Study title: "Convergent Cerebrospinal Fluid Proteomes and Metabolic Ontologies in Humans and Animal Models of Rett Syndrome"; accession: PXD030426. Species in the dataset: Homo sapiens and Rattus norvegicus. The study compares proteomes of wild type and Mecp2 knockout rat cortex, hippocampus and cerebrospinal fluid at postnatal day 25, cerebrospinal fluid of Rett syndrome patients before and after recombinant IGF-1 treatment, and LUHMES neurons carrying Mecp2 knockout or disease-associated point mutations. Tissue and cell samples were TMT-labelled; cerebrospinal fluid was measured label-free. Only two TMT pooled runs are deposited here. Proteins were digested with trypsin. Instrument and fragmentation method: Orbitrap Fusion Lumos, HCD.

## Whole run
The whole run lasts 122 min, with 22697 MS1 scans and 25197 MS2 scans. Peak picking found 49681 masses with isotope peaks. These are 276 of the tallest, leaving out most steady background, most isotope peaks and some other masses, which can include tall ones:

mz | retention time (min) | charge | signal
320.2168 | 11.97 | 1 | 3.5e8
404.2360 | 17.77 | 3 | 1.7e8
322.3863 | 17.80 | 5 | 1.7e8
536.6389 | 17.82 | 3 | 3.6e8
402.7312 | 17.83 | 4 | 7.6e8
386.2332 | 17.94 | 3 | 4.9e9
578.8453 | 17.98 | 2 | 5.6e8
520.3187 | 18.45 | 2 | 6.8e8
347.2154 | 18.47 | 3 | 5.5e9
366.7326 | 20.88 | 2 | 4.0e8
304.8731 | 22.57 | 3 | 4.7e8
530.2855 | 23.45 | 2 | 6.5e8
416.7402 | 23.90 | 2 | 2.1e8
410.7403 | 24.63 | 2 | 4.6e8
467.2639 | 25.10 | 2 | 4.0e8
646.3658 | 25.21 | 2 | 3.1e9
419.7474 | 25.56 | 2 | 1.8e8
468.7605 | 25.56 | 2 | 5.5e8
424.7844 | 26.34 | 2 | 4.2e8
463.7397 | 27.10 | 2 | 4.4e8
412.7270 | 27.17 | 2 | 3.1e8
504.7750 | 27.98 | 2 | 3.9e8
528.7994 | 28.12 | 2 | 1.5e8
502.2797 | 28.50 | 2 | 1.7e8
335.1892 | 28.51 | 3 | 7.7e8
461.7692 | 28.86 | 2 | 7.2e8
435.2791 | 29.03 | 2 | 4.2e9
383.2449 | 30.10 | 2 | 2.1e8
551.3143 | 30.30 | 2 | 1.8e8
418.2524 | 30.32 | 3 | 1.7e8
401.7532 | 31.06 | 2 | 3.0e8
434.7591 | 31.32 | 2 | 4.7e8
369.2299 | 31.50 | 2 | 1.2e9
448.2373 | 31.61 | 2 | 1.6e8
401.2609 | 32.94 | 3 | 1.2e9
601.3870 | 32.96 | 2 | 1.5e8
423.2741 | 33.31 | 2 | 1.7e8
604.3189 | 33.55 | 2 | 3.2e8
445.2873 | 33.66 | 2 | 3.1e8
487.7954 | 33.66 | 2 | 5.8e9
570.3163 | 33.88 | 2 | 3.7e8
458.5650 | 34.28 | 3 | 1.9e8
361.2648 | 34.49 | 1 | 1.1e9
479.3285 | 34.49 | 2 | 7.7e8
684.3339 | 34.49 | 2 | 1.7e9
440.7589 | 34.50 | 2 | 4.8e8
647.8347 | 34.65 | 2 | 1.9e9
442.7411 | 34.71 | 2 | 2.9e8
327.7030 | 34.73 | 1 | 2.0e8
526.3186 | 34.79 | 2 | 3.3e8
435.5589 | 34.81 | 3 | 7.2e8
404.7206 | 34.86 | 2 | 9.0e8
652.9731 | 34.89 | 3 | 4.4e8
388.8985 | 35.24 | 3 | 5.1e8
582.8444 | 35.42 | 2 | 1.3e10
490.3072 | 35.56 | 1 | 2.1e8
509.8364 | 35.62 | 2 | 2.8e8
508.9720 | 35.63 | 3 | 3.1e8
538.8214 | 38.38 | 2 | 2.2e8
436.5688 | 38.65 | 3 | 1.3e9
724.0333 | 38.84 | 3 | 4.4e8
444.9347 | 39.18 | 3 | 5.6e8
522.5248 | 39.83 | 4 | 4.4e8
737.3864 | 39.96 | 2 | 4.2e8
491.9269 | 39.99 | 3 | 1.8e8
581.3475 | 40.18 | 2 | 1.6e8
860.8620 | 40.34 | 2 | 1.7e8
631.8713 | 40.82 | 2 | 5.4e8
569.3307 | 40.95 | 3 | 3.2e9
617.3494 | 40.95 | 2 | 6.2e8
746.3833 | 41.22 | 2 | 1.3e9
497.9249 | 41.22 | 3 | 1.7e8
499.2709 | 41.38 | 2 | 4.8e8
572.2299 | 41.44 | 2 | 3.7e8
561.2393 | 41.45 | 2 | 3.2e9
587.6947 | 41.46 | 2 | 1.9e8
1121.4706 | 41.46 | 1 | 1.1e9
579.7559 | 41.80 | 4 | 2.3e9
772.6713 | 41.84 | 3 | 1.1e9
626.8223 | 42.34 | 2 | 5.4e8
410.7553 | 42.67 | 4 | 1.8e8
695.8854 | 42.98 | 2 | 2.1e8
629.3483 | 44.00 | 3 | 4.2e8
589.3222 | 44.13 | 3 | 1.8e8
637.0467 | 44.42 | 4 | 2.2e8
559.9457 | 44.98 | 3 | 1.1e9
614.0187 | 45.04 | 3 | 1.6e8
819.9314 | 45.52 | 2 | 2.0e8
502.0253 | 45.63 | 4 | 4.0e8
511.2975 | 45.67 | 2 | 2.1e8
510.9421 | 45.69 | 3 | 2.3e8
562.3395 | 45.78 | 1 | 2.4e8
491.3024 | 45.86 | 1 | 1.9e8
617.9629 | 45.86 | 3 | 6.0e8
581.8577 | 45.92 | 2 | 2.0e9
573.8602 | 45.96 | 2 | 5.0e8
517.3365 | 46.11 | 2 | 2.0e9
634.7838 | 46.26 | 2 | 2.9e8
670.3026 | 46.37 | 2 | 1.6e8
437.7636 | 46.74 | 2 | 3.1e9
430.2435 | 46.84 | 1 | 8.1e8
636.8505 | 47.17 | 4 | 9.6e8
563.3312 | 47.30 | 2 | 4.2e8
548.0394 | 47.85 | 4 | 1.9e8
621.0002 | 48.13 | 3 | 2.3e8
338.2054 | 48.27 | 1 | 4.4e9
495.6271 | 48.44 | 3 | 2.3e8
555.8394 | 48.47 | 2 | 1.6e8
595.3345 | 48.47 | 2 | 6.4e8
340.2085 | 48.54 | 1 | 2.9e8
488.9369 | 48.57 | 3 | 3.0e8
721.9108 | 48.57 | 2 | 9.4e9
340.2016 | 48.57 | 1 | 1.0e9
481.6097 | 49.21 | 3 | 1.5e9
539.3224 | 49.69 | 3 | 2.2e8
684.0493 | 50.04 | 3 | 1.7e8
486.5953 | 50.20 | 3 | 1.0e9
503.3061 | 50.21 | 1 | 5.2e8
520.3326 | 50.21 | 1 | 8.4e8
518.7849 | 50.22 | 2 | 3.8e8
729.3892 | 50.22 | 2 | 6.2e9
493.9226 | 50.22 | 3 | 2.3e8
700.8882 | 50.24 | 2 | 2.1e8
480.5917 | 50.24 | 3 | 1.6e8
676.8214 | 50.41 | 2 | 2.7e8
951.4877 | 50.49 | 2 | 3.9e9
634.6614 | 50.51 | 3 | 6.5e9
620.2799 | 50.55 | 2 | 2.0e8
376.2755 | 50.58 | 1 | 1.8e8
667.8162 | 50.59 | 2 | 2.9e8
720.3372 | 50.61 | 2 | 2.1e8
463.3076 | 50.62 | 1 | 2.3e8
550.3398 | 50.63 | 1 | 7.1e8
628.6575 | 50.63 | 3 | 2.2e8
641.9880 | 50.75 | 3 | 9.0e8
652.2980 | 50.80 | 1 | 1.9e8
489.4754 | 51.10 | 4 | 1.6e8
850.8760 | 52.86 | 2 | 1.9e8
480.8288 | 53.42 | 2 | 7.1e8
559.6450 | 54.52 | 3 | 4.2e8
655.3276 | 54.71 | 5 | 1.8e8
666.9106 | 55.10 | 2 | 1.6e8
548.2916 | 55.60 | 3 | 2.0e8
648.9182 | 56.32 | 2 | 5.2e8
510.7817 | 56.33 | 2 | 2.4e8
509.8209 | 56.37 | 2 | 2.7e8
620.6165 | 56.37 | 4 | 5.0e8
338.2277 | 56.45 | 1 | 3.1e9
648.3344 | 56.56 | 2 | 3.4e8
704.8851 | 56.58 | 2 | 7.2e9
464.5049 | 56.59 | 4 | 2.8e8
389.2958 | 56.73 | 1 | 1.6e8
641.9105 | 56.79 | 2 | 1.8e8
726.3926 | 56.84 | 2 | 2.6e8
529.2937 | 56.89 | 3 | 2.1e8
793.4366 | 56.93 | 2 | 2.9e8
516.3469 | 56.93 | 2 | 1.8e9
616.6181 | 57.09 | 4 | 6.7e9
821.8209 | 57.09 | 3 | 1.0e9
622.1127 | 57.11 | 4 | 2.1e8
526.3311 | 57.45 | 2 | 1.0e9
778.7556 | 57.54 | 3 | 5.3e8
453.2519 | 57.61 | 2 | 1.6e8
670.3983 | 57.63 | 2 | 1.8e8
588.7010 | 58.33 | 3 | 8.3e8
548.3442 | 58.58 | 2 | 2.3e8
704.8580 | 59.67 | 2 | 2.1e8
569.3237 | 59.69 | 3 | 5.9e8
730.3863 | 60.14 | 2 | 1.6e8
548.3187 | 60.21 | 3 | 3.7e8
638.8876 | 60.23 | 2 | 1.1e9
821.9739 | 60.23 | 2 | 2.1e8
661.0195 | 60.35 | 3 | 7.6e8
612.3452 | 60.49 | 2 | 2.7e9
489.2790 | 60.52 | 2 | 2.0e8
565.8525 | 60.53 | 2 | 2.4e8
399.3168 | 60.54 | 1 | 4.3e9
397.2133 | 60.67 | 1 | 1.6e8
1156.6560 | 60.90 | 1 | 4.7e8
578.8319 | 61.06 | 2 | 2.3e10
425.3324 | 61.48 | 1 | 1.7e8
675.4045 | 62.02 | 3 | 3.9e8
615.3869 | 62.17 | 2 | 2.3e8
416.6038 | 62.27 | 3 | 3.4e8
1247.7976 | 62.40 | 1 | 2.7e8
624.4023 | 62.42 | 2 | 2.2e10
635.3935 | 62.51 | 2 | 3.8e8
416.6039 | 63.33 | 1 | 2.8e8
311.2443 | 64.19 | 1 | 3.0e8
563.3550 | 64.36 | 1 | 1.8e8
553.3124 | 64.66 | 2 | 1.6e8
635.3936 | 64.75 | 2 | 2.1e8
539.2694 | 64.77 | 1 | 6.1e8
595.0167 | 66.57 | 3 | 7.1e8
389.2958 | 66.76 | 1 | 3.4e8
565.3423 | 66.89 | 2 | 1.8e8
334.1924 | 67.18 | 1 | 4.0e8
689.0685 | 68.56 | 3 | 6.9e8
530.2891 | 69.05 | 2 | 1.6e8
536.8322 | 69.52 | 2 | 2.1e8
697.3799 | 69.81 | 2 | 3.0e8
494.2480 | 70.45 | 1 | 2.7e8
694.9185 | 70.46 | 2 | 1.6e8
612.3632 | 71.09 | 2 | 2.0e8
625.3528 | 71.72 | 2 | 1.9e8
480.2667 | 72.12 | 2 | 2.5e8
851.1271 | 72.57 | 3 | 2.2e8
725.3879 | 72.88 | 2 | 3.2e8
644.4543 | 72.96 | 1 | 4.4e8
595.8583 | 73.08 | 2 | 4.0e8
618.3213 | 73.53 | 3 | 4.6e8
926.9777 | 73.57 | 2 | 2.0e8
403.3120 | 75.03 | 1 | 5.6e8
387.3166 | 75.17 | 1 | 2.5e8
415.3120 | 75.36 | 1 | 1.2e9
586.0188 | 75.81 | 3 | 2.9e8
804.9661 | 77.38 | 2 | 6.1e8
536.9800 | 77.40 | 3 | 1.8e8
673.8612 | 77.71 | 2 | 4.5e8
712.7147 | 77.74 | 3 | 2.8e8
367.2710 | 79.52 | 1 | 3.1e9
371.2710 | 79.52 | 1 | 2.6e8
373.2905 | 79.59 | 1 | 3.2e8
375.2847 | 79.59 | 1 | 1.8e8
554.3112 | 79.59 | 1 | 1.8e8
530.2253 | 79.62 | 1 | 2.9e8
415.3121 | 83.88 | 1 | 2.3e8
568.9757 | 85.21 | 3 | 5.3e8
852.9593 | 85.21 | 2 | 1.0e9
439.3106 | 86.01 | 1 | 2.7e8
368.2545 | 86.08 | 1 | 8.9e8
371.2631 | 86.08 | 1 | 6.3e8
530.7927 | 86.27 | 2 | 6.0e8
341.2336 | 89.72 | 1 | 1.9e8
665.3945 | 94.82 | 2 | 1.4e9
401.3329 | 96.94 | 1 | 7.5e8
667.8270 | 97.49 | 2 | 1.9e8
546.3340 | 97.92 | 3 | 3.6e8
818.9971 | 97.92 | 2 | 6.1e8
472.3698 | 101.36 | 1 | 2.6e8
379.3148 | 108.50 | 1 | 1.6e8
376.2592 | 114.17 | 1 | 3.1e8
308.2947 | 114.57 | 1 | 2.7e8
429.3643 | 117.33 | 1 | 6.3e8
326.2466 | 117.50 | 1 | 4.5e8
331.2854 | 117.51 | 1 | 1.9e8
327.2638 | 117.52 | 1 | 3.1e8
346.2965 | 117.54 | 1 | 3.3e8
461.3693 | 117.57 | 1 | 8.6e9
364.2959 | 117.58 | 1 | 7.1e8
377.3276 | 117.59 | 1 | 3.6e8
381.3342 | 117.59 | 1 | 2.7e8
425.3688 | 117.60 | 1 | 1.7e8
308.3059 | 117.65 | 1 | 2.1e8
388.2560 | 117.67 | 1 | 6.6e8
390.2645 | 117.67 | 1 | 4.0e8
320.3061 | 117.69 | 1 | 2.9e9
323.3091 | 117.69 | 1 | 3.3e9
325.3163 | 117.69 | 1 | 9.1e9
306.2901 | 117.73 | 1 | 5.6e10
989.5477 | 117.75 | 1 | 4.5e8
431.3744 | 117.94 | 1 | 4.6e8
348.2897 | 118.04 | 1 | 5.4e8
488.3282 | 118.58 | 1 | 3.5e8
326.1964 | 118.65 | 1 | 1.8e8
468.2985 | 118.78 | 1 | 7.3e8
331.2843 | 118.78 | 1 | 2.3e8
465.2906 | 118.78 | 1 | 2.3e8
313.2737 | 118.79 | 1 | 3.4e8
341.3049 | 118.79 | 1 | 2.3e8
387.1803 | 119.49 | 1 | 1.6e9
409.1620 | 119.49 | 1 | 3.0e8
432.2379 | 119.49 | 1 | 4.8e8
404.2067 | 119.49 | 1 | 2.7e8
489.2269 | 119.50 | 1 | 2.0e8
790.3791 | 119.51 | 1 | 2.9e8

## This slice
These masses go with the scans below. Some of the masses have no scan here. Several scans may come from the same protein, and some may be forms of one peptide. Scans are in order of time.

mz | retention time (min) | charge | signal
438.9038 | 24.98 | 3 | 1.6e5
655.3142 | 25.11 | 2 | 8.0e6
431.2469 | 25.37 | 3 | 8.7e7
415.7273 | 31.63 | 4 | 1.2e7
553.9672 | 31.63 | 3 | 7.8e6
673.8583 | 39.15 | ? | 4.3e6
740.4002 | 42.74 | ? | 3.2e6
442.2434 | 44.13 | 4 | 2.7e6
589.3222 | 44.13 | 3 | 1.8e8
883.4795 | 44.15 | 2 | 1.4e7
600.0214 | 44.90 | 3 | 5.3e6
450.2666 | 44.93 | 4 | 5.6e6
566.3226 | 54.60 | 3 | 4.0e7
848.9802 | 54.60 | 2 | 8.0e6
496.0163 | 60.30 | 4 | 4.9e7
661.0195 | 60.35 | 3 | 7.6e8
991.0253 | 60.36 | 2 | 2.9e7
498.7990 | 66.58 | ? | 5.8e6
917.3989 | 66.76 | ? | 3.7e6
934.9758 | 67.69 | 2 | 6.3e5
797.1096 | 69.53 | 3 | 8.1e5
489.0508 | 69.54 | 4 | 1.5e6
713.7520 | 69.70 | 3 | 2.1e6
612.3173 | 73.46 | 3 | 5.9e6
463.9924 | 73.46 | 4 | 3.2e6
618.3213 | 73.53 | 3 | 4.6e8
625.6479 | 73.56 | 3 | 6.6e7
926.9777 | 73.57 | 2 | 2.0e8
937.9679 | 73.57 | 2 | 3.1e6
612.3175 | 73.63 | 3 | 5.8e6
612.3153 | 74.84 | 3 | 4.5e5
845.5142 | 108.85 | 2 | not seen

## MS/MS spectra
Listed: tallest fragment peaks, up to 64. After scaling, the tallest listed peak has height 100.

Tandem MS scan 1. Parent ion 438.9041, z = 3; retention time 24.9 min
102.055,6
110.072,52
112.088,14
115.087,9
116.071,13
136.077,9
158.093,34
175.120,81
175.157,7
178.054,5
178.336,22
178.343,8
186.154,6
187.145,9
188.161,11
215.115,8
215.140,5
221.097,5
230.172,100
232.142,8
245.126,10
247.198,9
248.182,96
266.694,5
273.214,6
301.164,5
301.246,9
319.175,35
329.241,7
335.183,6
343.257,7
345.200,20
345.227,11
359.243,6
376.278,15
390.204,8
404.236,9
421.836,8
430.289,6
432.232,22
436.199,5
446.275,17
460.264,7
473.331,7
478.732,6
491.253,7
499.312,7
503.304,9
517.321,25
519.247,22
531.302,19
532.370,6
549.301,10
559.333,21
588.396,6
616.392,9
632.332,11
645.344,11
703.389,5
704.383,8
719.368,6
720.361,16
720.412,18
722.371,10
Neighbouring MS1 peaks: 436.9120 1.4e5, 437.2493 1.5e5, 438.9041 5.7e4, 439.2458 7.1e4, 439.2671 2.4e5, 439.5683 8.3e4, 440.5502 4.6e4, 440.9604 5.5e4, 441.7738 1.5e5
Explained peaks: 175.120 [y1]; 232.142 [y2]; 345.227 [y3]; 446.275 [y4]; 345.200 [b1]; 432.232 [b2]; 531.302 [b3]; 645.344 [b4]; 158.093 [y1-NH3]; 215.115 [y2-NH3]; 404.236 [a2]; 503.304 [a3]; 110.072 [immonium H]; 112.088 [immonium R-NH3]; 230.172 [tag ion]
Likeliest peptide: [TMT6plex]-N[Deamidated]SVNSHTIGR
Match confidence: very high
Protein: Protein-glutamine gamma-glutamyltransferase E (TGM3, Q08188, Homo sapiens)

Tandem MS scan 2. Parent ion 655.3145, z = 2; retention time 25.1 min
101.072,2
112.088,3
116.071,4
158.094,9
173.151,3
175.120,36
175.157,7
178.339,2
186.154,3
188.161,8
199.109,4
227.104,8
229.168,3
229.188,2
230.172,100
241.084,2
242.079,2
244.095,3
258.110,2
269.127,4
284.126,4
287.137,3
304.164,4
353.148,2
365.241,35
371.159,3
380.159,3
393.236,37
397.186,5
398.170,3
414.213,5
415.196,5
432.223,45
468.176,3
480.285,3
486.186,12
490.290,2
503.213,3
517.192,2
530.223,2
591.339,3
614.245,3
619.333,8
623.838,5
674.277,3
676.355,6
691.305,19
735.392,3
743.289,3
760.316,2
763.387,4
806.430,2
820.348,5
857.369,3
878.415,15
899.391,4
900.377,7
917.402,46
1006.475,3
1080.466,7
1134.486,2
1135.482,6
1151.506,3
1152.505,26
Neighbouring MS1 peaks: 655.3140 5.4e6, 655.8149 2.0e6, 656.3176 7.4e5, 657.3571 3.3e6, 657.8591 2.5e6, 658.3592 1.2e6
Explained peaks: 175.120 [y1]; 304.164 [y2]; 432.223 [y3]; 691.305 [y6]; 820.348 [y7]; 917.402 [y8]; 393.236 [b1]; 490.290 [b2]; 619.333 [b3]; 676.355 [b4]; 763.387 [b5]; 878.415 [b6]; 1006.475 [b7]; 158.094 [y1-NH3]; 287.137 [y2-NH3]; 414.213 [y3-H2O]; 415.196 [y3-NH3]; 530.223 [y4-NH3]; 674.277 [y6-NH3]; 899.391 [y8-H2O]; 900.377 [y8-NH3]; 365.241 [a1]; 591.339 [a3]; 735.392 [a5]; 199.109 [int PE-CO]; 227.104 [int PE]; 244.095 [int DQ]; 258.110 [int QE]; 284.126 [int PEG]; 371.159 [int PEGS]; 486.186 [int PEGSD]; 614.245 [int PEGSDQ]; 101.072 [immonium Q]; 112.088 [immonium R-NH3]; 230.172 [tag ion]
Likeliest peptide: [TMT6plex]-YPEGSDQER
Match confidence: very high
Protein: Protein-glutamine gamma-glutamyltransferase E (TGM3, Q08188, Homo sapiens)

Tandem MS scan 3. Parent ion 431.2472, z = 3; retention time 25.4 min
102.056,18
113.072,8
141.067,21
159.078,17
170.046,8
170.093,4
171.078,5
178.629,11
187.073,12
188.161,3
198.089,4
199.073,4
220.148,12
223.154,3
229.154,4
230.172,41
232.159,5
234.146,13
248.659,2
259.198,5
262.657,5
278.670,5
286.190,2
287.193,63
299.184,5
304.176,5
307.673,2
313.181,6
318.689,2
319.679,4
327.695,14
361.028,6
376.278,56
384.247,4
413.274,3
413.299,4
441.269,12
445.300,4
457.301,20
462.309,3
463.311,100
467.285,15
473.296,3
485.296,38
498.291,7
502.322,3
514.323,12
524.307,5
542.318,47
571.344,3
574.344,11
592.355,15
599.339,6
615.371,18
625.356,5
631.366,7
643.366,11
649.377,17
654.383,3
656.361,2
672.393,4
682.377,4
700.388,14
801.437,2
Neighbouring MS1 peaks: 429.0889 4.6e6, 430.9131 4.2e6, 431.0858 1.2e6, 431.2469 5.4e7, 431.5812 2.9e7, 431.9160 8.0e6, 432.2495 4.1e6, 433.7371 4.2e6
Explained peaks: 376.278 [y1]; 463.311 [y2]; 232.159 [y2^2+]; 592.355 [y3]; 649.377 [y4]; 287.193 [b1]; 384.247 [b2]; 485.296 [b3]; 542.318 [b4]; 643.366 [b5]; 700.388 [b6]; 445.300 [y2-H2O]; 223.154 [y2-H2O^2+]; 574.344 [y3-H2O]; 631.366 [y4-H2O]; 467.285 [b3-H2O]; 524.307 [b4-H2O]; 625.356 [b5-H2O]; 682.377 [b6-H2O]; 259.198 [a1]; 457.301 [a3]; 514.323 [a4]; 615.371 [a5]; 672.393 [a6]; 141.067 [int TG-H2O]; 159.078 [int TG]; 187.073 [int GE]; 102.056 [immonium E]; 230.172 [tag ion]
Likeliest peptide: [TMT6plex]-GPTGTGESK[TMT6plex]
Match confidence: very high
Protein: Transthyretin (TTR, P02766, Homo sapiens)

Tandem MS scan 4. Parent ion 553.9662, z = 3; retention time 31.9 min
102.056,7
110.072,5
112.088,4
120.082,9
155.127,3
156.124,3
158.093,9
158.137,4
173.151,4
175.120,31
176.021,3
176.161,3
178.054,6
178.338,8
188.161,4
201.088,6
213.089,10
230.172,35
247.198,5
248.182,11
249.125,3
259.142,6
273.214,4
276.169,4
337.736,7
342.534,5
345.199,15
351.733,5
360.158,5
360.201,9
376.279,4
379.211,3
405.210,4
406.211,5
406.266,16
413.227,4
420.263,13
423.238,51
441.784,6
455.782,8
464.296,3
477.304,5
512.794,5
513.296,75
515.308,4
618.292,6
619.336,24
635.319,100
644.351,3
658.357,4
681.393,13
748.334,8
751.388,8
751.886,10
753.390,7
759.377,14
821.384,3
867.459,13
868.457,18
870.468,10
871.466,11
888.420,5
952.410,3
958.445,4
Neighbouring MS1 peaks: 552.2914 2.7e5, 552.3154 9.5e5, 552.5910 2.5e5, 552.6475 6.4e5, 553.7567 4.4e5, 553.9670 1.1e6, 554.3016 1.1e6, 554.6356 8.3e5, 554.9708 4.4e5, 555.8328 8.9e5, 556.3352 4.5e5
Explained peaks: 175.120 [y1]; 276.169 [y2]; 423.238 [y3]; 635.319 [y5]; 821.384 [y7]; 958.445 [y8]; 658.357 [y9^2+]; 345.199 [b1]; 351.733 [b2^2+]; 420.263 [b3^2+]; 455.782 [b4^2+]; 513.296 [b5^2+]; 619.336 [b7^2+]; 158.093 [y1-NH3]; 259.142 [y2-NH3]; 406.211 [y3-NH3]; 618.292 [y5-NH3]; 213.089 [int DP]; 249.125 [int FT]; 360.158 [int PDF]; 681.393 [int K[TMT6plex]HAD]; 110.072 [immonium H]; 112.088 [immonium R-NH3]; 120.082 [immonium F]; 230.172 [tag ion]
Likeliest peptide: [TMT6plex]-DK[TMT6plex]HADPDFTR
Match confidence: very high
Protein: Inter-alpha-trypsin inhibitor heavy chain H2 (ITIH2, P19823, Homo sapiens)

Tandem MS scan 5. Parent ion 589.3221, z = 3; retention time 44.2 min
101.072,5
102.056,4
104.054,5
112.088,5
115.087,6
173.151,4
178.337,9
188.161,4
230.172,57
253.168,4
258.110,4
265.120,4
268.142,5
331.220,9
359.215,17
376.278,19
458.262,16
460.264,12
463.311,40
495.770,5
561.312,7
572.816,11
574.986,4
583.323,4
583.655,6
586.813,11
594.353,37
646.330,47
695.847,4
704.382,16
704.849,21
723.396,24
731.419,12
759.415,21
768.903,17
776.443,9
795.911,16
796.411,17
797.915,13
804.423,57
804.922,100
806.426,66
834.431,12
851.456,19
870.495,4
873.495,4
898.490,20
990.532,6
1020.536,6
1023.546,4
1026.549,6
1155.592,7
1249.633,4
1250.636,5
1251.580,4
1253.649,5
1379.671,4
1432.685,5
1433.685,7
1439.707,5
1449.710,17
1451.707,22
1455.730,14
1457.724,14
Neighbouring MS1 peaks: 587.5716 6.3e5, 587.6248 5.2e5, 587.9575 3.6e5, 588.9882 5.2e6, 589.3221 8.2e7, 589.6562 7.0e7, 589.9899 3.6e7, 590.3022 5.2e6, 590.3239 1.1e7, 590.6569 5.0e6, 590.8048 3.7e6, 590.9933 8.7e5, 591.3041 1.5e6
Explained peaks: 376.278 [y1]; 463.311 [y2]; 594.353 [y3]; 723.396 [y4]; 851.456 [y5]; 704.382 [y10^2+]; 359.215 [b1]; 460.264 [b2]; 646.330 [b4]; 759.415 [b5]; 458.262 [b6^2+]; 586.813 [b8^2+]; 695.847 [b10^2+]; 834.431 [y5-NH3]; 990.532 [y6-NH3]; 495.770 [y6-NH3^2+]; 898.490 [b6-NH3]; 1026.549 [b7-NH3]; 1155.592 [b8-NH3]; 331.220 [a1]; 561.312 [a3]; 731.419 [a5]; 583.323 [precursor-H2O^3+]; 583.655 [precursor-NH3^3+]; 101.072 [immonium Q]; 102.056 [immonium E]; 104.054 [immonium M]; 112.088 [immonium R-NH3]; 230.172 [tag ion]
Likeliest peptide: [TMT6plex]-ETEGLRQEMSK[TMT6plex]
Match confidence: very high
Protein: Apolipoprotein A-I (APOA1, P02647, Homo sapiens)

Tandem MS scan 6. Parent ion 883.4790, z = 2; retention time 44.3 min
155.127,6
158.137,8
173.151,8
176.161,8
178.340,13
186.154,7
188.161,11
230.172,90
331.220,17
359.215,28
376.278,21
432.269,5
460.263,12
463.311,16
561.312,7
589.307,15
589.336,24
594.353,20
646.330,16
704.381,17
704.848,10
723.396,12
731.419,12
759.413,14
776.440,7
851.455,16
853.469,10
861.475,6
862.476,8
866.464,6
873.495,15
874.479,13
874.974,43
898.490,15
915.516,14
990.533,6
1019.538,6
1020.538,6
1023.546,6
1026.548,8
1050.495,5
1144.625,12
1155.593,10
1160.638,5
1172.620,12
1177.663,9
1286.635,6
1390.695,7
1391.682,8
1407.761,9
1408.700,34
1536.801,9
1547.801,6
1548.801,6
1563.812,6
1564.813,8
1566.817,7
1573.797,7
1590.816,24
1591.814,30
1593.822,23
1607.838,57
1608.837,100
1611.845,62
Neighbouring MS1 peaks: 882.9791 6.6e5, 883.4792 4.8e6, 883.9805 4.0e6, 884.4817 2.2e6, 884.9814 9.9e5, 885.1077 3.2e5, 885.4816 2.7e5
Same neutral mass as scan 5, at another charge and at about the same time. Shared peaks include that scan's b4, b5, y1, y2, y3, y4, y5 and y10^2+.
Explained peaks: 376.278 [y1]; 463.311 [y2]; 594.353 [y3]; 723.396 [y4]; 851.455 [y5]; 1177.663 [y8]; 589.336 [y8^2+]; 1407.761 [y10]; 704.381 [y10^2+]; 359.215 [b1]; 460.263 [b2]; 589.307 [b3]; 646.330 [b4]; 759.413 [b5]; 915.516 [b6]; 1172.620 [b8]; 1390.695 [b10]; 990.533 [y6-NH3]; 1160.638 [y8-NH3]; 898.490 [b6-NH3]; 1026.548 [b7-NH3]; 1155.593 [b8-NH3]; 1286.635 [b9-NH3]; 331.220 [a1]; 432.269 [a2]; 561.312 [a3]; 731.419 [a5]; 1144.625 [a8]; 874.479 [precursor-H2O^2+]; 874.974 [precursor-NH3^2+]; 230.172 [tag ion]
Likeliest peptide: [TMT6plex]-ETEGLRQEMSK[TMT6plex]
Match confidence: very high
Protein: Apolipoprotein A-I (APOA1, P02647, Homo sapiens)

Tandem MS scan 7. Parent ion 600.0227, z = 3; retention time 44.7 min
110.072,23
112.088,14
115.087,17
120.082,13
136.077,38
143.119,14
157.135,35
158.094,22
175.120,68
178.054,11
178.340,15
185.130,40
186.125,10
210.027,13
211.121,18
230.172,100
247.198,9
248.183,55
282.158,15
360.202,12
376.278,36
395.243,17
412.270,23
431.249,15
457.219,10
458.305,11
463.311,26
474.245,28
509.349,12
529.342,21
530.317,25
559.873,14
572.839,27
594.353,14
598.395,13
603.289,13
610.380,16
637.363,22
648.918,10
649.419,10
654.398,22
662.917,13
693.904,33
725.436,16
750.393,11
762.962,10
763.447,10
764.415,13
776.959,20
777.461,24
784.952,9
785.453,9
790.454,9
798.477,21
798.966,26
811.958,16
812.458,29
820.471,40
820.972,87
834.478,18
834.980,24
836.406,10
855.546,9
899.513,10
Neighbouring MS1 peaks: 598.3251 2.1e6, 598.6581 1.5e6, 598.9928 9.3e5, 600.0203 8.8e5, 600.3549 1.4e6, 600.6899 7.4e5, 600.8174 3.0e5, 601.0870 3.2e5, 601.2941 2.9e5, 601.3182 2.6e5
Explained peaks: 175.120 [y1]; 360.202 [y4]; 474.245 [y5]; 603.289 [y6]; 572.839 [y9^2+]; 637.363 [y10^2+]; 693.904 [y11^2+]; 185.130 [b2]; 412.270 [b4]; 654.398 [b6]; 725.436 [b7]; 598.395 [b9^2+]; 662.917 [b10^2+]; 776.959 [b13^2+]; 158.094 [y1-NH3]; 457.219 [y5-NH3]; 763.447 [y12-NH3^2+]; 798.966 [y13-NH3^2+]; 834.478 [y14-NH3^2+]; 395.243 [b4-NH3]; 157.135 [a2]; 594.353 [precursor-NH3^3+]; 112.088 [immonium R-NH3]; 230.172 [tag ion]; 777.461 [b13^2+ 13C]; 834.980 [y14-NH3^2+ 13C]
Likeliest peptide: LAARLEALK[TMT6plex]ENGGAR
Match confidence: very high
Protein: Apolipoprotein A-I (APOA1, P02647, Homo sapiens)

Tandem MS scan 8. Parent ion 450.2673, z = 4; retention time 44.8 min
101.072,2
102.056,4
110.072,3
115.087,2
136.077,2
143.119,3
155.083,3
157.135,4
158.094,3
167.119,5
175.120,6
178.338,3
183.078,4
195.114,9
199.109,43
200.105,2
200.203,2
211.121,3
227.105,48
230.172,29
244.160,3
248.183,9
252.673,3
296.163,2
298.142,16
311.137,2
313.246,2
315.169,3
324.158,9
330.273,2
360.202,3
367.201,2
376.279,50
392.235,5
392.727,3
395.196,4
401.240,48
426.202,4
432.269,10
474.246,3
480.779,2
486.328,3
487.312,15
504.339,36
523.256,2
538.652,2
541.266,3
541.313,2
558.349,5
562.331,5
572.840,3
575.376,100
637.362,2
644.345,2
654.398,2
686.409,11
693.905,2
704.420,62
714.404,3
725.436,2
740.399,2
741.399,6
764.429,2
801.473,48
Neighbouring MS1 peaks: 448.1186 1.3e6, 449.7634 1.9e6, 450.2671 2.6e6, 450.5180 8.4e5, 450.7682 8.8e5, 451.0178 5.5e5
Same neutral mass as scan 7, in a different charge state and at about the same time. Shared peaks include that scan's b6, b7, y1, y4, y5, y9^2+, y10^2+ and y11^2+.
Explained peaks: 175.120 [y1]; 360.202 [y4]; 474.246 [y5]; 480.779 [y7^2+]; 572.840 [y9^2+]; 637.362 [y10^2+]; 693.905 [y11^2+]; 538.652 [y13^3+]; 562.331 [y14^3+]; 654.398 [b6]; 725.436 [b7]; 158.094 [y1-NH3]; 167.119 [b2-H2O]; 157.135 [a2]; 102.056 [immonium E]; 230.172 [tag ion]
Likeliest peptide: LAARLEALK[TMT6plex]ENGGAR
Match confidence: high
Protein: Apolipoprotein A-I (APOA1, P02647, Homo sapiens)

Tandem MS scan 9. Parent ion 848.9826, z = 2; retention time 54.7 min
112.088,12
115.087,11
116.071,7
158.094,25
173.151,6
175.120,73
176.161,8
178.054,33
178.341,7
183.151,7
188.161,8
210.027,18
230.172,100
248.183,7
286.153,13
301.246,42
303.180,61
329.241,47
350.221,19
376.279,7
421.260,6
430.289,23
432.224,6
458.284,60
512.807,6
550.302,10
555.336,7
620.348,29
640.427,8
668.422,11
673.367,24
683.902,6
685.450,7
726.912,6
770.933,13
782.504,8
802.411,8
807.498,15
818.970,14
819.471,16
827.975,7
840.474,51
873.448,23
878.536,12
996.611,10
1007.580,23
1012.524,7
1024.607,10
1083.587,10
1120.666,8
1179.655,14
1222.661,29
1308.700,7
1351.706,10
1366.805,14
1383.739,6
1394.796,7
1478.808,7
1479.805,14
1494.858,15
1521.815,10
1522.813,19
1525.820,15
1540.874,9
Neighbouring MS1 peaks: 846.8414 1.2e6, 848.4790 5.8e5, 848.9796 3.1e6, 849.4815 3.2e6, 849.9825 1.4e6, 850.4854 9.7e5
Explained peaks: 175.120 [y1]; 303.180 [y3]; 432.224 [y4]; 673.367 [y6]; 802.411 [y7]; 873.448 [y8]; 620.348 [y11^2+]; 329.241 [b1]; 458.284 [b2]; 555.336 [b3]; 668.422 [b4]; 1024.607 [b7]; 512.807 [b7^2+]; 1394.796 [b10]; 158.094 [y1-NH3]; 286.153 [y3-NH3]; 1012.524 [y9-NH3]; 1222.661 [y11-NH3]; 1351.706 [y12-NH3]; 807.498 [b5-NH3]; 878.536 [b6-NH3]; 1007.580 [b7-NH3]; 1120.666 [b8-NH3]; 301.246 [a1]; 430.289 [a2]; 640.427 [a4]; 996.611 [a7]; 1366.805 [a10]; 840.474 [precursor-NH3^2+]; 112.088 [immonium R-NH3]; 230.172 [tag ion]
Likeliest peptide: [TMT6plex]-VEPLRAELQEGAR
Match confidence: very high
Protein: Apolipoprotein A-I (APOA1, P02647, Homo sapiens)

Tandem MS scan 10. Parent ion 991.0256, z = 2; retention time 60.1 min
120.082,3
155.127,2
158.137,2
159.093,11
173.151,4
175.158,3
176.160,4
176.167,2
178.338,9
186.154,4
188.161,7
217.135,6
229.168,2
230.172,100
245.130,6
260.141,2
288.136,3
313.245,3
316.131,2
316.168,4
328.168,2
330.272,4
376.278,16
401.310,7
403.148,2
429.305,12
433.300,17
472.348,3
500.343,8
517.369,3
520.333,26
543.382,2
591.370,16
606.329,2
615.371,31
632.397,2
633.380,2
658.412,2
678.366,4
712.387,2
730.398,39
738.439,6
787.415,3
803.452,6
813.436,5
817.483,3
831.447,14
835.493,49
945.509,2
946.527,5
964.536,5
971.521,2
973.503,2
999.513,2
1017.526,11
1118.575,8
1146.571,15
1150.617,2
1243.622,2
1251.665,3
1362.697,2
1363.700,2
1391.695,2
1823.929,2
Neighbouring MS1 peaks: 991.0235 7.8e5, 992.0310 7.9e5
Explained peaks: 376.278 [y1]; 433.300 [y2]; 520.333 [y3]; 591.370 [y4]; 738.439 [y5]; 835.493 [y6]; 964.536 [y7]; 1150.617 [y8]; 1251.665 [y9]; 429.305 [b2]; 500.343 [b3]; 615.371 [b4]; 730.398 [b5]; 831.447 [b6]; 1017.526 [b7]; 1146.571 [b8]; 1243.622 [b9]; 817.483 [y6-H2O]; 946.527 [y7-H2O]; 712.387 [b5-H2O]; 813.436 [b6-H2O]; 999.513 [b7-H2O]; 330.272 [a1]; 401.310 [a2]; 472.348 [a3]; 803.452 [a6]; 1118.575 [a8]; 217.135 [int PF-CO]; 245.130 [int PF]; 260.141 [int TW-CO]; 288.136 [int TW]; 316.131 [int WE]; 316.168 [int PFA]; 403.148 [int ADDT]; 120.082 [immonium F]; 159.093 [immonium W]; 230.172 [tag ion]
Likeliest peptide: K[TMT6plex]AADDTWEPFASGK[TMT6plex]
Match confidence: very high
Protein: Transthyretin (TTR, P02766, Homo sapiens)

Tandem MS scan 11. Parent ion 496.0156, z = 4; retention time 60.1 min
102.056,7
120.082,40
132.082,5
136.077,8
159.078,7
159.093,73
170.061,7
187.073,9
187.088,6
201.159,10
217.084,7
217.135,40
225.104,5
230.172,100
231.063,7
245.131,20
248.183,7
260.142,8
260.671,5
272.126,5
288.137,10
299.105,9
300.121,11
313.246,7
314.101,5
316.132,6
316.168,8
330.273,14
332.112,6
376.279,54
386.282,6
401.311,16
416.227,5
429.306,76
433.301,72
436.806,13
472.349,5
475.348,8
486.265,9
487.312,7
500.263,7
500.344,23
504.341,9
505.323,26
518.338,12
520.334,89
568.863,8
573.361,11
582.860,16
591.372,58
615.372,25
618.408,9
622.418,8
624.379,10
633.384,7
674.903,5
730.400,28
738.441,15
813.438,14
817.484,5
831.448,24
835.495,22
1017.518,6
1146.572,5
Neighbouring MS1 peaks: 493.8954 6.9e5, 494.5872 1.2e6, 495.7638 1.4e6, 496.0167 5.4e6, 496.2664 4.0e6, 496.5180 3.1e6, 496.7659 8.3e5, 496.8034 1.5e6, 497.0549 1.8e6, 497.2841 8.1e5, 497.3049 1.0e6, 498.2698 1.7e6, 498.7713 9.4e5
Same neutral mass as scan 10, in a different charge state and at about the same time. Recurring here: scan 10's b6, b8, y1, y2, y3, y4, y5 and y6.
Explained peaks: 376.279 [y1]; 433.301 [y2]; 520.334 [y3]; 260.671 [y3^2+]; 591.372 [y4]; 738.441 [y5]; 835.495 [y6]; 429.306 [b2]; 500.344 [b3]; 615.372 [b4]; 730.400 [b5]; 831.448 [b6]; 416.227 [b6^2+]; 1146.572 [b8]; 573.361 [y4-H2O]; 817.484 [y6-H2O]; 813.438 [b6-H2O]; 500.263 [b7-H2O^2+]; 330.273 [a1]; 401.311 [a2]; 472.349 [a3]; 159.078 [int AS]; 187.073 [int AD]; 217.084 [int DT]; 217.135 [int PF-CO]; 231.063 [int DD]; 245.131 [int PF]; 260.142 [int TW-CO]; 288.137 [int TW]; 314.101 [int DDT-H2O]; 316.132 [int WE]; 316.168 [int PFA]; 332.112 [int DDT]; 102.056 [immonium E]; 120.082 [immonium F]; 159.093 [immonium W]; 230.172 [tag ion]
Likeliest peptide: K[TMT6plex]AADDTWEPFASGK[TMT6plex]
Match confidence: very high
Protein: Transthyretin (TTR, P02766, Homo sapiens)

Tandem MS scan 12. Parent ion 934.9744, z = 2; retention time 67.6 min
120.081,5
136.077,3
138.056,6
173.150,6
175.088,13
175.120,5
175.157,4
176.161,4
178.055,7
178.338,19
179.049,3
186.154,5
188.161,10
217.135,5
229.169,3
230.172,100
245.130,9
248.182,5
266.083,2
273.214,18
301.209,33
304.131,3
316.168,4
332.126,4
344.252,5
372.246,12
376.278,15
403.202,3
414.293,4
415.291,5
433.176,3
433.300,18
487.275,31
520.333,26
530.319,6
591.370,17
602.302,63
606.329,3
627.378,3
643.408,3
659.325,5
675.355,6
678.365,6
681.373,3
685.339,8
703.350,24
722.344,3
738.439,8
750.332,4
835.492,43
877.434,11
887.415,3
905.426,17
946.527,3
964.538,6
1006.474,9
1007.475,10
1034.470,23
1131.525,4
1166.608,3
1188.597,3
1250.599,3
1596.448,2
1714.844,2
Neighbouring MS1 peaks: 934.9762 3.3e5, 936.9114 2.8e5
Against scan 11, the neutral mass is about 112.10 Da lighter. The peaks in common include that scan's y1, y2, y3, y4, y5 and y6. Moved by the same mass: that scan's b8 to 1034.470 (b7 here).
Explained peaks: 376.278 [y1]; 433.300 [y2]; 520.333 [y3]; 591.370 [y4]; 738.439 [y5]; 835.492 [y6]; 964.538 [y7]; 1166.608 [y8]; 301.209 [b1]; 372.246 [b2]; 487.275 [b3]; 602.302 [b4]; 703.350 [b5]; 905.426 [b6]; 1034.470 [b7]; 1131.525 [b8]; 415.291 [y2-H2O]; 946.527 [y7-H2O]; 685.339 [b5-H2O]; 887.415 [b6-H2O]; 273.214 [a1]; 344.252 [a2]; 675.355 [a5]; 877.434 [a6]; 1006.474 [a7]; 217.135 [int PF-CO]; 245.130 [int PF]; 304.131 [int TW[Oxidation]]; 316.168 [int PFA]; 332.126 [int W[Oxidation]E]; 403.202 [int PFAS]; 433.176 [int TW[Oxidation]E]; 120.081 [immonium F]; 230.172 [tag ion]; 1007.475 [a7 13C]
Likeliest peptide: [TMT6plex]-AADDTW[Oxidation]EPFASGK[TMT6plex]
Match confidence: high
Protein: Transthyretin (TTR, P02766, Homo sapiens)

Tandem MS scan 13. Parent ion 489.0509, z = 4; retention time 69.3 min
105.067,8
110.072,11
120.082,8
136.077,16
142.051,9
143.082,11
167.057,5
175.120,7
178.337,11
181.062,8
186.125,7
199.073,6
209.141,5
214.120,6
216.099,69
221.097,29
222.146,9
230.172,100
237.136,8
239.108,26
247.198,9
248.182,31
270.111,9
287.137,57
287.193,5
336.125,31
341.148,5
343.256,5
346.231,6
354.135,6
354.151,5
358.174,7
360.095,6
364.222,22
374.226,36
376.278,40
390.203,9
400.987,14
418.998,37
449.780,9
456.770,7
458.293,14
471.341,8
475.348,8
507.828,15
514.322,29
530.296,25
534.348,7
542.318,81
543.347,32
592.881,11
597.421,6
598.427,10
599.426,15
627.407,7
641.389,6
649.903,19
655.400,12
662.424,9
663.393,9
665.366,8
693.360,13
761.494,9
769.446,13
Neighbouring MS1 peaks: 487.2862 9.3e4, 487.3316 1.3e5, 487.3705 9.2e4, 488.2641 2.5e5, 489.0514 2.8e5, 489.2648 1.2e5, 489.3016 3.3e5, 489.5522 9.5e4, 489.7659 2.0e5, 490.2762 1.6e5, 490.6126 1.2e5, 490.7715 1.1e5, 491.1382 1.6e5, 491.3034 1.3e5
Explained peaks: 376.278 [y1]; 458.293 [y5^2+]; 507.828 [y6^2+]; 543.347 [y7^2+]; 592.881 [y8^2+]; 649.903 [y9^2+]; 287.193 [b1]; 374.226 [b2]; 542.318 [b4]; 655.400 [b5]; 769.446 [b6]; 662.424 [y3-NH3]; 761.494 [y4-NH3]; 449.780 [y5-NH3^2+]; 641.389 [y9-NH3^2+]; 346.231 [a2]; 514.322 [a4]; 627.407 [a5]; 110.072 [immonium H]; 120.082 [immonium F]; 230.172 [tag ion]
Likeliest peptide: [TMT6plex]-GSPAINVAVHVFRK[TMT6plex]
Match confidence: very high
Protein: Transthyretin (TTR, P02766, Homo sapiens)

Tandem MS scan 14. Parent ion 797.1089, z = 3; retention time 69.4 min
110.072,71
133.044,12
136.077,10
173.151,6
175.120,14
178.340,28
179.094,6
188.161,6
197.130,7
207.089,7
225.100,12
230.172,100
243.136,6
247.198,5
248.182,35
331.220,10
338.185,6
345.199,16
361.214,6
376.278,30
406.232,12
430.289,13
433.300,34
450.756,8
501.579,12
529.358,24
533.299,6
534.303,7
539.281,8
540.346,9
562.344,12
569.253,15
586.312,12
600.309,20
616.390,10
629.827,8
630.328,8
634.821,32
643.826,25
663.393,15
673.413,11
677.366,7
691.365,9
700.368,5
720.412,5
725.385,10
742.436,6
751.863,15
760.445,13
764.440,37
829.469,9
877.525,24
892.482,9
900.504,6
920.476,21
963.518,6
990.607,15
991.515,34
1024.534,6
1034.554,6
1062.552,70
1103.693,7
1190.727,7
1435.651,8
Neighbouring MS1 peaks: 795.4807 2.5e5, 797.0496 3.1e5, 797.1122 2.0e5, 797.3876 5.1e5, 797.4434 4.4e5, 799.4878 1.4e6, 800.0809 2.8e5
Explained peaks: 376.278 [y1]; 433.300 [y2]; 562.344 [y3]; 663.393 [y4]; 764.440 [y5]; 877.525 [y6]; 990.607 [y7]; 1103.693 [y8]; 1190.727 [y9]; 331.220 [b1]; 430.289 [b2]; 529.358 [b3]; 616.390 [b4]; 673.413 [b5]; 760.445 [b6]; 920.476 [b7]; 991.515 [b8]; 1062.552 [b9]; 600.309 [b10^2+]; 643.826 [b11^2+]; 700.368 [b12^2+]; 742.436 [b6-H2O]; 634.821 [b11-H2O^2+]; 691.365 [b12-H2O^2+]; 892.482 [a7]; 963.518 [a8]; 1034.554 [a9]; 207.089 [int HS-H2O]; 225.100 [int HS]; 338.185 [int HSL]; 110.072 [immonium H]; 133.044 [immonium C(cam)]; 230.172 [tag ion]
Likeliest peptide: [TMT6plex]-TVVSGSC[Carbamidomethyl]AAHSLLITTEGK[TMT6plex]
Match confidence: very high
Protein: Protein RCC2 (RCC2, Q9P258, Homo sapiens)

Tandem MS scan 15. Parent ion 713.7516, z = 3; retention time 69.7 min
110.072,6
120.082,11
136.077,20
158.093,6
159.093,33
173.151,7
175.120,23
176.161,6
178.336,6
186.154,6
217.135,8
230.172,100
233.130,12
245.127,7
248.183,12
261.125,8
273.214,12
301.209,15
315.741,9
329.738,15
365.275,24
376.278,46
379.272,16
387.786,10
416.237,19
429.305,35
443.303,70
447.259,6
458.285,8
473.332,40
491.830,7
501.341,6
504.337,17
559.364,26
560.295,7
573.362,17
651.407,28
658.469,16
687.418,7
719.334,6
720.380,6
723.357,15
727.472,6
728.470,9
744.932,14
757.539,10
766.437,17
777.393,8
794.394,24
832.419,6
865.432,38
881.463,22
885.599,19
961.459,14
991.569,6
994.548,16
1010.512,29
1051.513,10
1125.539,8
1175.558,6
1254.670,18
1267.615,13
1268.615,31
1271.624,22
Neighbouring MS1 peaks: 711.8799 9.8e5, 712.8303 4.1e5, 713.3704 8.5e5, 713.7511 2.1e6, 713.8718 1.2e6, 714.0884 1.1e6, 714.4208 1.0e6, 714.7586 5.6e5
Explained peaks: 376.278 [y1]; 504.337 [y2]; 651.407 [y3]; 766.437 [y4]; 881.463 [y5]; 994.548 [y6]; 1254.670 [y8]; 301.209 [b1]; 658.469 [b2]; 329.738 [b2^2+]; 757.539 [b3]; 379.272 [b3^2+]; 885.599 [b4]; 443.303 [b4^2+]; 491.830 [b5^2+]; 573.362 [b6^2+]; 687.418 [b8^2+]; 744.932 [b9^2+]; 273.214 [a1]; 120.082 [immonium F]; 136.077 [immonium Y]; 230.172 [tag ion]
Likeliest peptide: [TMT6plex]-AK[TMT6plex]VQPYLDDFQK[TMT6plex]
Match confidence: very high
Protein: Apolipoprotein A-I (APOA1, P02647, Homo sapiens)
Looks chimeric with: [TMT6plex]-ADGSYAAWLSR (2+, m/z 713.37): 175.120 [y1]; 416.237 [b2]; 560.295 [b4]; 723.357 [b5]; 794.394 [b6]; 865.432 [b7]; 1010.512 [y9]; 1051.513 [b8]; 1125.539 [y10]

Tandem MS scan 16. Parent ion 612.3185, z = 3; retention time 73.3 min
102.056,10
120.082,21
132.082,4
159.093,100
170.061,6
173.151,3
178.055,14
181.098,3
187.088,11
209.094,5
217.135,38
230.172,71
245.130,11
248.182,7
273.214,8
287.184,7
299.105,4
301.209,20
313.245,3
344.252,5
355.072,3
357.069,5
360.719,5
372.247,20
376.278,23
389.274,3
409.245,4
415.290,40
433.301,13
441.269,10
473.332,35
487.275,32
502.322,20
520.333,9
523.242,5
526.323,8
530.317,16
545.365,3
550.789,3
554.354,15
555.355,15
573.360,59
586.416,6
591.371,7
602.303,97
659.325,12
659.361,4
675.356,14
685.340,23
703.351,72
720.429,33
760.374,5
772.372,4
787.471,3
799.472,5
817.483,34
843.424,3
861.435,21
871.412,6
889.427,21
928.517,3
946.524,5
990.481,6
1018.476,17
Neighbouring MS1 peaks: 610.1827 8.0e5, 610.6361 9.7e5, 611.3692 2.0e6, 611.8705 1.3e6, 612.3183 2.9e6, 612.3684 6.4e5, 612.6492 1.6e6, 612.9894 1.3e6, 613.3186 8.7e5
Explained peaks: no assignments
Likeliest peptide: no peptide assigned

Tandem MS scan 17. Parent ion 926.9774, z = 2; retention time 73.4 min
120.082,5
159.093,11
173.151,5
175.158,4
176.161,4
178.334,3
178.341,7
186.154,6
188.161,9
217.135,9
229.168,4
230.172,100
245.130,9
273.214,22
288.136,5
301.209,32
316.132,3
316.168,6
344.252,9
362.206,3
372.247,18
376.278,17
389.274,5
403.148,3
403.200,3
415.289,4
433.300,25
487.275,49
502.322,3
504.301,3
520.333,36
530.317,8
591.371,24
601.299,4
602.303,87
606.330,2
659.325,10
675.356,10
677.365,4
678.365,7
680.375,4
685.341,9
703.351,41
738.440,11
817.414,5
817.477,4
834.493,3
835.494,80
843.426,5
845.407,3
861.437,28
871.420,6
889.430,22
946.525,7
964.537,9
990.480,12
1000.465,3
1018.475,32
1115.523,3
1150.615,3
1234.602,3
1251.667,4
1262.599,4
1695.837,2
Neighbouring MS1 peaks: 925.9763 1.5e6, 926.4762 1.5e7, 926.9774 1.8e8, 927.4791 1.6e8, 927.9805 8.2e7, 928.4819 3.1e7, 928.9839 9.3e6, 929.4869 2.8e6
Relative to scan 12, this peptide measures about 15.99 Da lighter. The peaks in common include scan 12's b5, y1, y2, y3, y4, y5, y6 and y7. Shifted by that mass: that scan's b6 to 889.430, b7 to 1018.475, b8 to 1115.523, y8 to 1150.615.
Explained peaks: 376.278 [y1]; 433.300 [y2]; 520.333 [y3]; 591.371 [y4]; 738.440 [y5]; 835.494 [y6]; 964.537 [y7]; 1150.615 [y8]; 1251.667 [y9]; 301.209 [b1]; 372.247 [b2]; 487.275 [b3]; 602.303 [b4]; 703.351 [b5]; 889.430 [b6]; 1018.475 [b7]; 1115.523 [b8]; 1262.599 [b9]; 415.289 [y2-H2O]; 502.322 [y3-H2O]; 817.477 [y6-H2O]; 946.525 [y7-H2O]; 685.341 [b5-H2O]; 871.420 [b6-H2O]; 1000.465 [b7-H2O]; 273.214 [a1]; 344.252 [a2]; 675.356 [a5]; 861.437 [a6]; 990.480 [a7]; 1234.602 [a9]; 217.135 [int PF-CO]; 245.130 [int PF]; 288.136 [int TW]; 316.132 [int WE]; 316.168 [int PFA]; 403.148 [int ADDT]; 403.200 [int PFAS]; 120.082 [immonium F]; 159.093 [immonium W]; 230.172 [tag ion]
Likeliest peptide: [TMT6plex]-AADDTWEPFASGK[TMT6plex]
Match confidence: very high
Protein: Transthyretin (TTR, P02766, Homo sapiens)

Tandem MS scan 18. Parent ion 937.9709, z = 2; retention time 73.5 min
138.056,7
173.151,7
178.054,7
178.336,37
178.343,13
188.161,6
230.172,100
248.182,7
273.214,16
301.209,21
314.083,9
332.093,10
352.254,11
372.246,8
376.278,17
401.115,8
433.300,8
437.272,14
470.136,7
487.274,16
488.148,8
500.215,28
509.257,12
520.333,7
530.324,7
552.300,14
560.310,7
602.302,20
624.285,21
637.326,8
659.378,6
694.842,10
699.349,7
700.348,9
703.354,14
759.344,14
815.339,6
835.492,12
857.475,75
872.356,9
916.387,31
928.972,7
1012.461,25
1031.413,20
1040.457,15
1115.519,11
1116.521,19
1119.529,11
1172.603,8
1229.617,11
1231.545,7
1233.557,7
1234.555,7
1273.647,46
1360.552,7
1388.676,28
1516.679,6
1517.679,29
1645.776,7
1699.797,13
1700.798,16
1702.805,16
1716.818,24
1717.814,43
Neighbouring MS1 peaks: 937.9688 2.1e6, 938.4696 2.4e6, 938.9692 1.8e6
Compared with scan 17, the neutral mass is about 21.99 Da heavier. The peaks in common include that scan's b2, b3, b4, b5, y1, y2, y3 and y6. Moved by the same mass: scan 17's b7 to 1040.457, y8 to 1172.603, y9 to 1273.647.
Explained peaks: 376.278 [y1]; 433.300 [y2]; 520.333 [y3]; 835.492 [y6]; 1172.603 [y8]; 1273.647 [y9]; 637.326 [y9^2+]; 1388.676 [y10]; 694.842 [y10^2+]; 301.209 [b1]; 372.246 [b2]; 487.274 [b3]; 602.302 [b4]; 703.354 [b5]; 1040.457 [b7]; 273.214 [a1]; 1012.461 [a7]; 928.972 [precursor-H2O^2+]; 230.172 [tag ion]
Likeliest peptide: [TMT6plex]-AADDTWEPFASGK[TMT6plex] and a sodium ion in place of a proton (+21.982 Da), position not fixed by the fragments
Match confidence: high
Protein: Transthyretin (TTR, P02766, Homo sapiens)

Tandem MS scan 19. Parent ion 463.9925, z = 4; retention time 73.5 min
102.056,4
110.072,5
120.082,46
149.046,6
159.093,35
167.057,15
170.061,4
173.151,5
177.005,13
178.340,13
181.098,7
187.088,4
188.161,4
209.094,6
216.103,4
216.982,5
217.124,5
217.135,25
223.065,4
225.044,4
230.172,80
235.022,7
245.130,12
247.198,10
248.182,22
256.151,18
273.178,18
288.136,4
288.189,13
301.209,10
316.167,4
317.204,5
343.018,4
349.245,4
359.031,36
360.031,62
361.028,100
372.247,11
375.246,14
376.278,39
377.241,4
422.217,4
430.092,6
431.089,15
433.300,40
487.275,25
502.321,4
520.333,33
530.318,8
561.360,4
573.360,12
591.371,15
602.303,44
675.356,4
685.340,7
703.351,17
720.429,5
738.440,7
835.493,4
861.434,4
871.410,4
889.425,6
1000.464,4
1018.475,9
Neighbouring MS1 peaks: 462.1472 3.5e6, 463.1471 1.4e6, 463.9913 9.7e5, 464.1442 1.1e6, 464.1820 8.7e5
The same neutral mass as scan 17, in a different charge state and at about the same time. Shared peaks include scan 17's b6, b7, y1, y2, y3, y4, y5 and y6.
Explained peaks: 376.278 [y1]; 433.300 [y2]; 520.333 [y3]; 591.371 [y4]; 738.440 [y5]; 835.493 [y6]; 301.209 [b1]; 372.247 [b2]; 487.275 [b3]; 602.303 [b4]; 703.351 [b5]; 889.425 [b6]; 1018.475 [b7]; 502.321 [y3-H2O]; 573.360 [y4-H2O]; 720.429 [y5-H2O]; 685.340 [b5-H2O]; 1000.464 [b7-H2O]; 675.356 [a5]; 861.434 [a6]; 316.167 [int PFA]; 102.056 [immonium E]; 120.082 [immonium F]; 159.093 [immonium W]; 230.172 [tag ion]
Likeliest peptide: [TMT6plex]-AADDTWEPFASGK[TMT6plex]
Match confidence: very high
Protein: Transthyretin (TTR, P02766, Homo sapiens)

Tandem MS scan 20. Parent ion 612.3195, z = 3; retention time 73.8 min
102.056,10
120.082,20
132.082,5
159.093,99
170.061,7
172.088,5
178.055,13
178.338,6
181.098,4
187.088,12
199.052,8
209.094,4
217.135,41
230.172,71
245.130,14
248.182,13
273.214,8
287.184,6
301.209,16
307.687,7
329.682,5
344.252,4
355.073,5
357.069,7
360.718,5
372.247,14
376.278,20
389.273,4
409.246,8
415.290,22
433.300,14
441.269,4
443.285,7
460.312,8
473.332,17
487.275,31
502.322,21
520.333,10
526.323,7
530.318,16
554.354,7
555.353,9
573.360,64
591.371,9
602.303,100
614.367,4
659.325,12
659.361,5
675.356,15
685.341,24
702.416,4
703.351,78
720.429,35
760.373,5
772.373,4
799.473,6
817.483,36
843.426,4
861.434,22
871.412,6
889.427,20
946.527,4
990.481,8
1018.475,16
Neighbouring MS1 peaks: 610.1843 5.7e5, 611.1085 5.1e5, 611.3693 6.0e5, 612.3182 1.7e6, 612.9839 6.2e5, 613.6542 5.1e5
Explained peaks: no assignments
Likeliest peptide: not identified

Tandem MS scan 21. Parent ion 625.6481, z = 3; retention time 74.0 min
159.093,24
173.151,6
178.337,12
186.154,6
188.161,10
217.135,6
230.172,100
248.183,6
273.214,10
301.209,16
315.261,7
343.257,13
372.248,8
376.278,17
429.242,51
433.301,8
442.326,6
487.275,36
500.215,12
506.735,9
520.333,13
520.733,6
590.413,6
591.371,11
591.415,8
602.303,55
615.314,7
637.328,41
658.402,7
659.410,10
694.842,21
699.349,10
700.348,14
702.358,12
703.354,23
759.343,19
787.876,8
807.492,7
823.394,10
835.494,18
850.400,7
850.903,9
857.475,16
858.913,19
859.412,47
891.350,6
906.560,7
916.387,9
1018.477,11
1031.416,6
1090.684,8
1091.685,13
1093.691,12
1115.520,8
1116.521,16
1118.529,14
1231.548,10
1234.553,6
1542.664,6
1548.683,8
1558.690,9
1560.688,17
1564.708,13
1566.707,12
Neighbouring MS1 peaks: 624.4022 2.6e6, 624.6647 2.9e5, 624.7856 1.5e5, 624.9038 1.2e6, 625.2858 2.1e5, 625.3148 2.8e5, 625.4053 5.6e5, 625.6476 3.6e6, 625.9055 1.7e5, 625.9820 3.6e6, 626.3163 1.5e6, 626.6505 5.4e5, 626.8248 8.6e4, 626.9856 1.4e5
Same neutral mass and time as scan 18, whose b3, b4, b5, y2, y3, y6, y9^2+ and y10^2+ are here too. So this is probably the same peptide, although on its own this scan gives no match.
Explained peaks: no assignments
Likeliest peptide: unidentified

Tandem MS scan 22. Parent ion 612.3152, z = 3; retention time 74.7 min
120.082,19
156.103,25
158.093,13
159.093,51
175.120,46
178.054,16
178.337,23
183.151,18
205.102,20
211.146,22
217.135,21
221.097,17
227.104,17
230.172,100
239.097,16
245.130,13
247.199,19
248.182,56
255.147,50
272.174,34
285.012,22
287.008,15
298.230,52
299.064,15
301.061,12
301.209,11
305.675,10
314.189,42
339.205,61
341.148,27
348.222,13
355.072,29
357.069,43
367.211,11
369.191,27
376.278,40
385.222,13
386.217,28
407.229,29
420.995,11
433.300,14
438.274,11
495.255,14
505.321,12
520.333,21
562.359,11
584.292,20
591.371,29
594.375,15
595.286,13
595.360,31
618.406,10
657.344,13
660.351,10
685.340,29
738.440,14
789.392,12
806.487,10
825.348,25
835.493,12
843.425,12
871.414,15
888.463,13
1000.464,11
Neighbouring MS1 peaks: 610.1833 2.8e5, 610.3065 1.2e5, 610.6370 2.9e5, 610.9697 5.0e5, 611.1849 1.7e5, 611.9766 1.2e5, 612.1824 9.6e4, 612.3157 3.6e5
Explained peaks: 376.278 [y1]; 433.300 [y2]; 520.333 [y3]; 591.371 [y4]; 738.440 [y5]; 835.493 [y6]; 301.209 [b1]; 584.292 [b4]; 685.340 [b5]; 871.414 [b6]; 1000.464 [b7]; 657.344 [a5]; 843.425 [a6]; 120.082 [immonium F]; 159.093 [immonium W]; 230.172 [tag ion]
Likeliest peptide: [TMT6plex]-AAD[Dehydrated]DTWEPFASGK[TMT6plex]
Match confidence: low
Also possible: [TMT6plex]-AADD[Dehydrated]TWEPFASGK[TMT6plex], low
The site of the modification is ambiguous.
Protein: Transthyretin (TTR, P02766, Homo sapiens)

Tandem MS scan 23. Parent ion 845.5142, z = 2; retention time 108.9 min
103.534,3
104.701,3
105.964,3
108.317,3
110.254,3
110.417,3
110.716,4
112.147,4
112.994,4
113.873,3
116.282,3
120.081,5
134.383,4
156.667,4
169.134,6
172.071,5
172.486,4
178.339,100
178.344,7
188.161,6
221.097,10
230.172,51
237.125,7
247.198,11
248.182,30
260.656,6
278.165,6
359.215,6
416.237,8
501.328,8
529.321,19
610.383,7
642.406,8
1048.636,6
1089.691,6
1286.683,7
Explained peaks: 610.383 [y3]; 1048.636 [y7]; 359.215 [b1]; 416.237 [b2]; 529.321 [b3]; 642.406 [b4]; 501.328 [a3]; 120.081 [immonium F]; 230.172 [tag ion]
Likeliest peptide: [TMT6plex]-Q[Deamidated]GLLPVLESFK[TMT6plex]
Match confidence: very high
Protein: Apolipoprotein A-I (APOA1, P02647, Homo sapiens)

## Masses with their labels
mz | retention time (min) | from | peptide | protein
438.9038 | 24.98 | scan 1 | [TMT6plex]-N[Deamidated]SVNSHTIGR | TGM3
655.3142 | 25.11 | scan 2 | [TMT6plex]-YPEGSDQER | TGM3
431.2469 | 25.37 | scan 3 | [TMT6plex]-GPTGTGESK[TMT6plex] | TTR
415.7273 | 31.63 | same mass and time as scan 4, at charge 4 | [TMT6plex]-DK[TMT6plex]HADPDFTR | ITIH2
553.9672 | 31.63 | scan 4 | [TMT6plex]-DK[TMT6plex]HADPDFTR | ITIH2
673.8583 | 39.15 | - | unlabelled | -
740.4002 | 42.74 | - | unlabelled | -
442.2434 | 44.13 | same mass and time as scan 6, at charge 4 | [TMT6plex]-ETEGLRQEMSK[TMT6plex] | APOA1
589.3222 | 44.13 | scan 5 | [TMT6plex]-ETEGLRQEMSK[TMT6plex] | APOA1
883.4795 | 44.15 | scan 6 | [TMT6plex]-ETEGLRQEMSK[TMT6plex] | APOA1
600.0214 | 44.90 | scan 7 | LAARLEALK[TMT6plex]ENGGAR | APOA1
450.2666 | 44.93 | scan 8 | LAARLEALK[TMT6plex]ENGGAR | APOA1
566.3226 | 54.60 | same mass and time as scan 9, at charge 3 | [TMT6plex]-VEPLRAELQEGAR | APOA1
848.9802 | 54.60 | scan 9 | [TMT6plex]-VEPLRAELQEGAR | APOA1
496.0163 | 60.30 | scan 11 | K[TMT6plex]AADDTWEPFASGK[TMT6plex] | TTR
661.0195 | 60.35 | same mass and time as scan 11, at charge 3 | K[TMT6plex]AADDTWEPFASGK[TMT6plex] | TTR
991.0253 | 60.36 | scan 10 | K[TMT6plex]AADDTWEPFASGK[TMT6plex] | TTR
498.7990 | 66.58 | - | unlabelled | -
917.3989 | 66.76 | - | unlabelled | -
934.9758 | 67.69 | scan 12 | [TMT6plex]-AADDTW[Oxidation]EPFASGK[TMT6plex] | TTR
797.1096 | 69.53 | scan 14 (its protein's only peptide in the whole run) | [TMT6plex]-TVVSGSC[Carbamidomethyl]AAHSLLITTEGK[TMT6plex] | RCC2 (rests on one peptide)
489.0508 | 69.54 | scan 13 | [TMT6plex]-GSPAINVAVHVFRK[TMT6plex] | TTR
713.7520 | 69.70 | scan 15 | [TMT6plex]-AK[TMT6plex]VQPYLDDFQK[TMT6plex] | APOA1
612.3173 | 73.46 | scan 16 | unlabelled | -
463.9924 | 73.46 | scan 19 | [TMT6plex]-AADDTWEPFASGK[TMT6plex] | TTR
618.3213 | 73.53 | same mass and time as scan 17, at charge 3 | [TMT6plex]-AADDTWEPFASGK[TMT6plex] | TTR
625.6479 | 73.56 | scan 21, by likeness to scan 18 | [TMT6plex]-AADDTWEPFASGK[TMT6plex] and a sodium ion in place of a proton (+21.982 Da), position not fixed by the fragments | TTR
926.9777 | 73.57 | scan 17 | [TMT6plex]-AADDTWEPFASGK[TMT6plex] | TTR
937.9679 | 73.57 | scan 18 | [TMT6plex]-AADDTWEPFASGK[TMT6plex] with a sodium ion in place of a proton (+21.982 Da) (unlocalised) | TTR
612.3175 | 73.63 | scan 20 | unlabelled | -
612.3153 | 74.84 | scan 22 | [TMT6plex]-AAD[Dehydrated]DTWEPFASGK[TMT6plex] (site uncertain) | TTR
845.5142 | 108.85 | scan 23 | [TMT6plex]-Q[Deamidated]GLLPVLESFK[TMT6plex] | APOA1

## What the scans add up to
- Scans 1 and 2: 2 peptides of Protein-glutamine gamma-glutamyltransferase E (TGM3, Q08188, Homo sapiens). These scans cover residues 412-421 and 442-450 of its 693 residues.
- Scans 3, 10, 11, 12, 13, 17, 18, 19 and 22: 4 peptides of Transthyretin (TTR, P02766, Homo sapiens). These scans cover residues 21-29 and 42-68 of its 147 residues.
- Scans 5, 6, 7, 8, 9, 15 and 23: 5 peptides of Apolipoprotein A-I (APOA1, P02647, Homo sapiens). These scans cover residues 102-112, 119-130, 143-155, 198-212 and 240-250 of its 267 residues.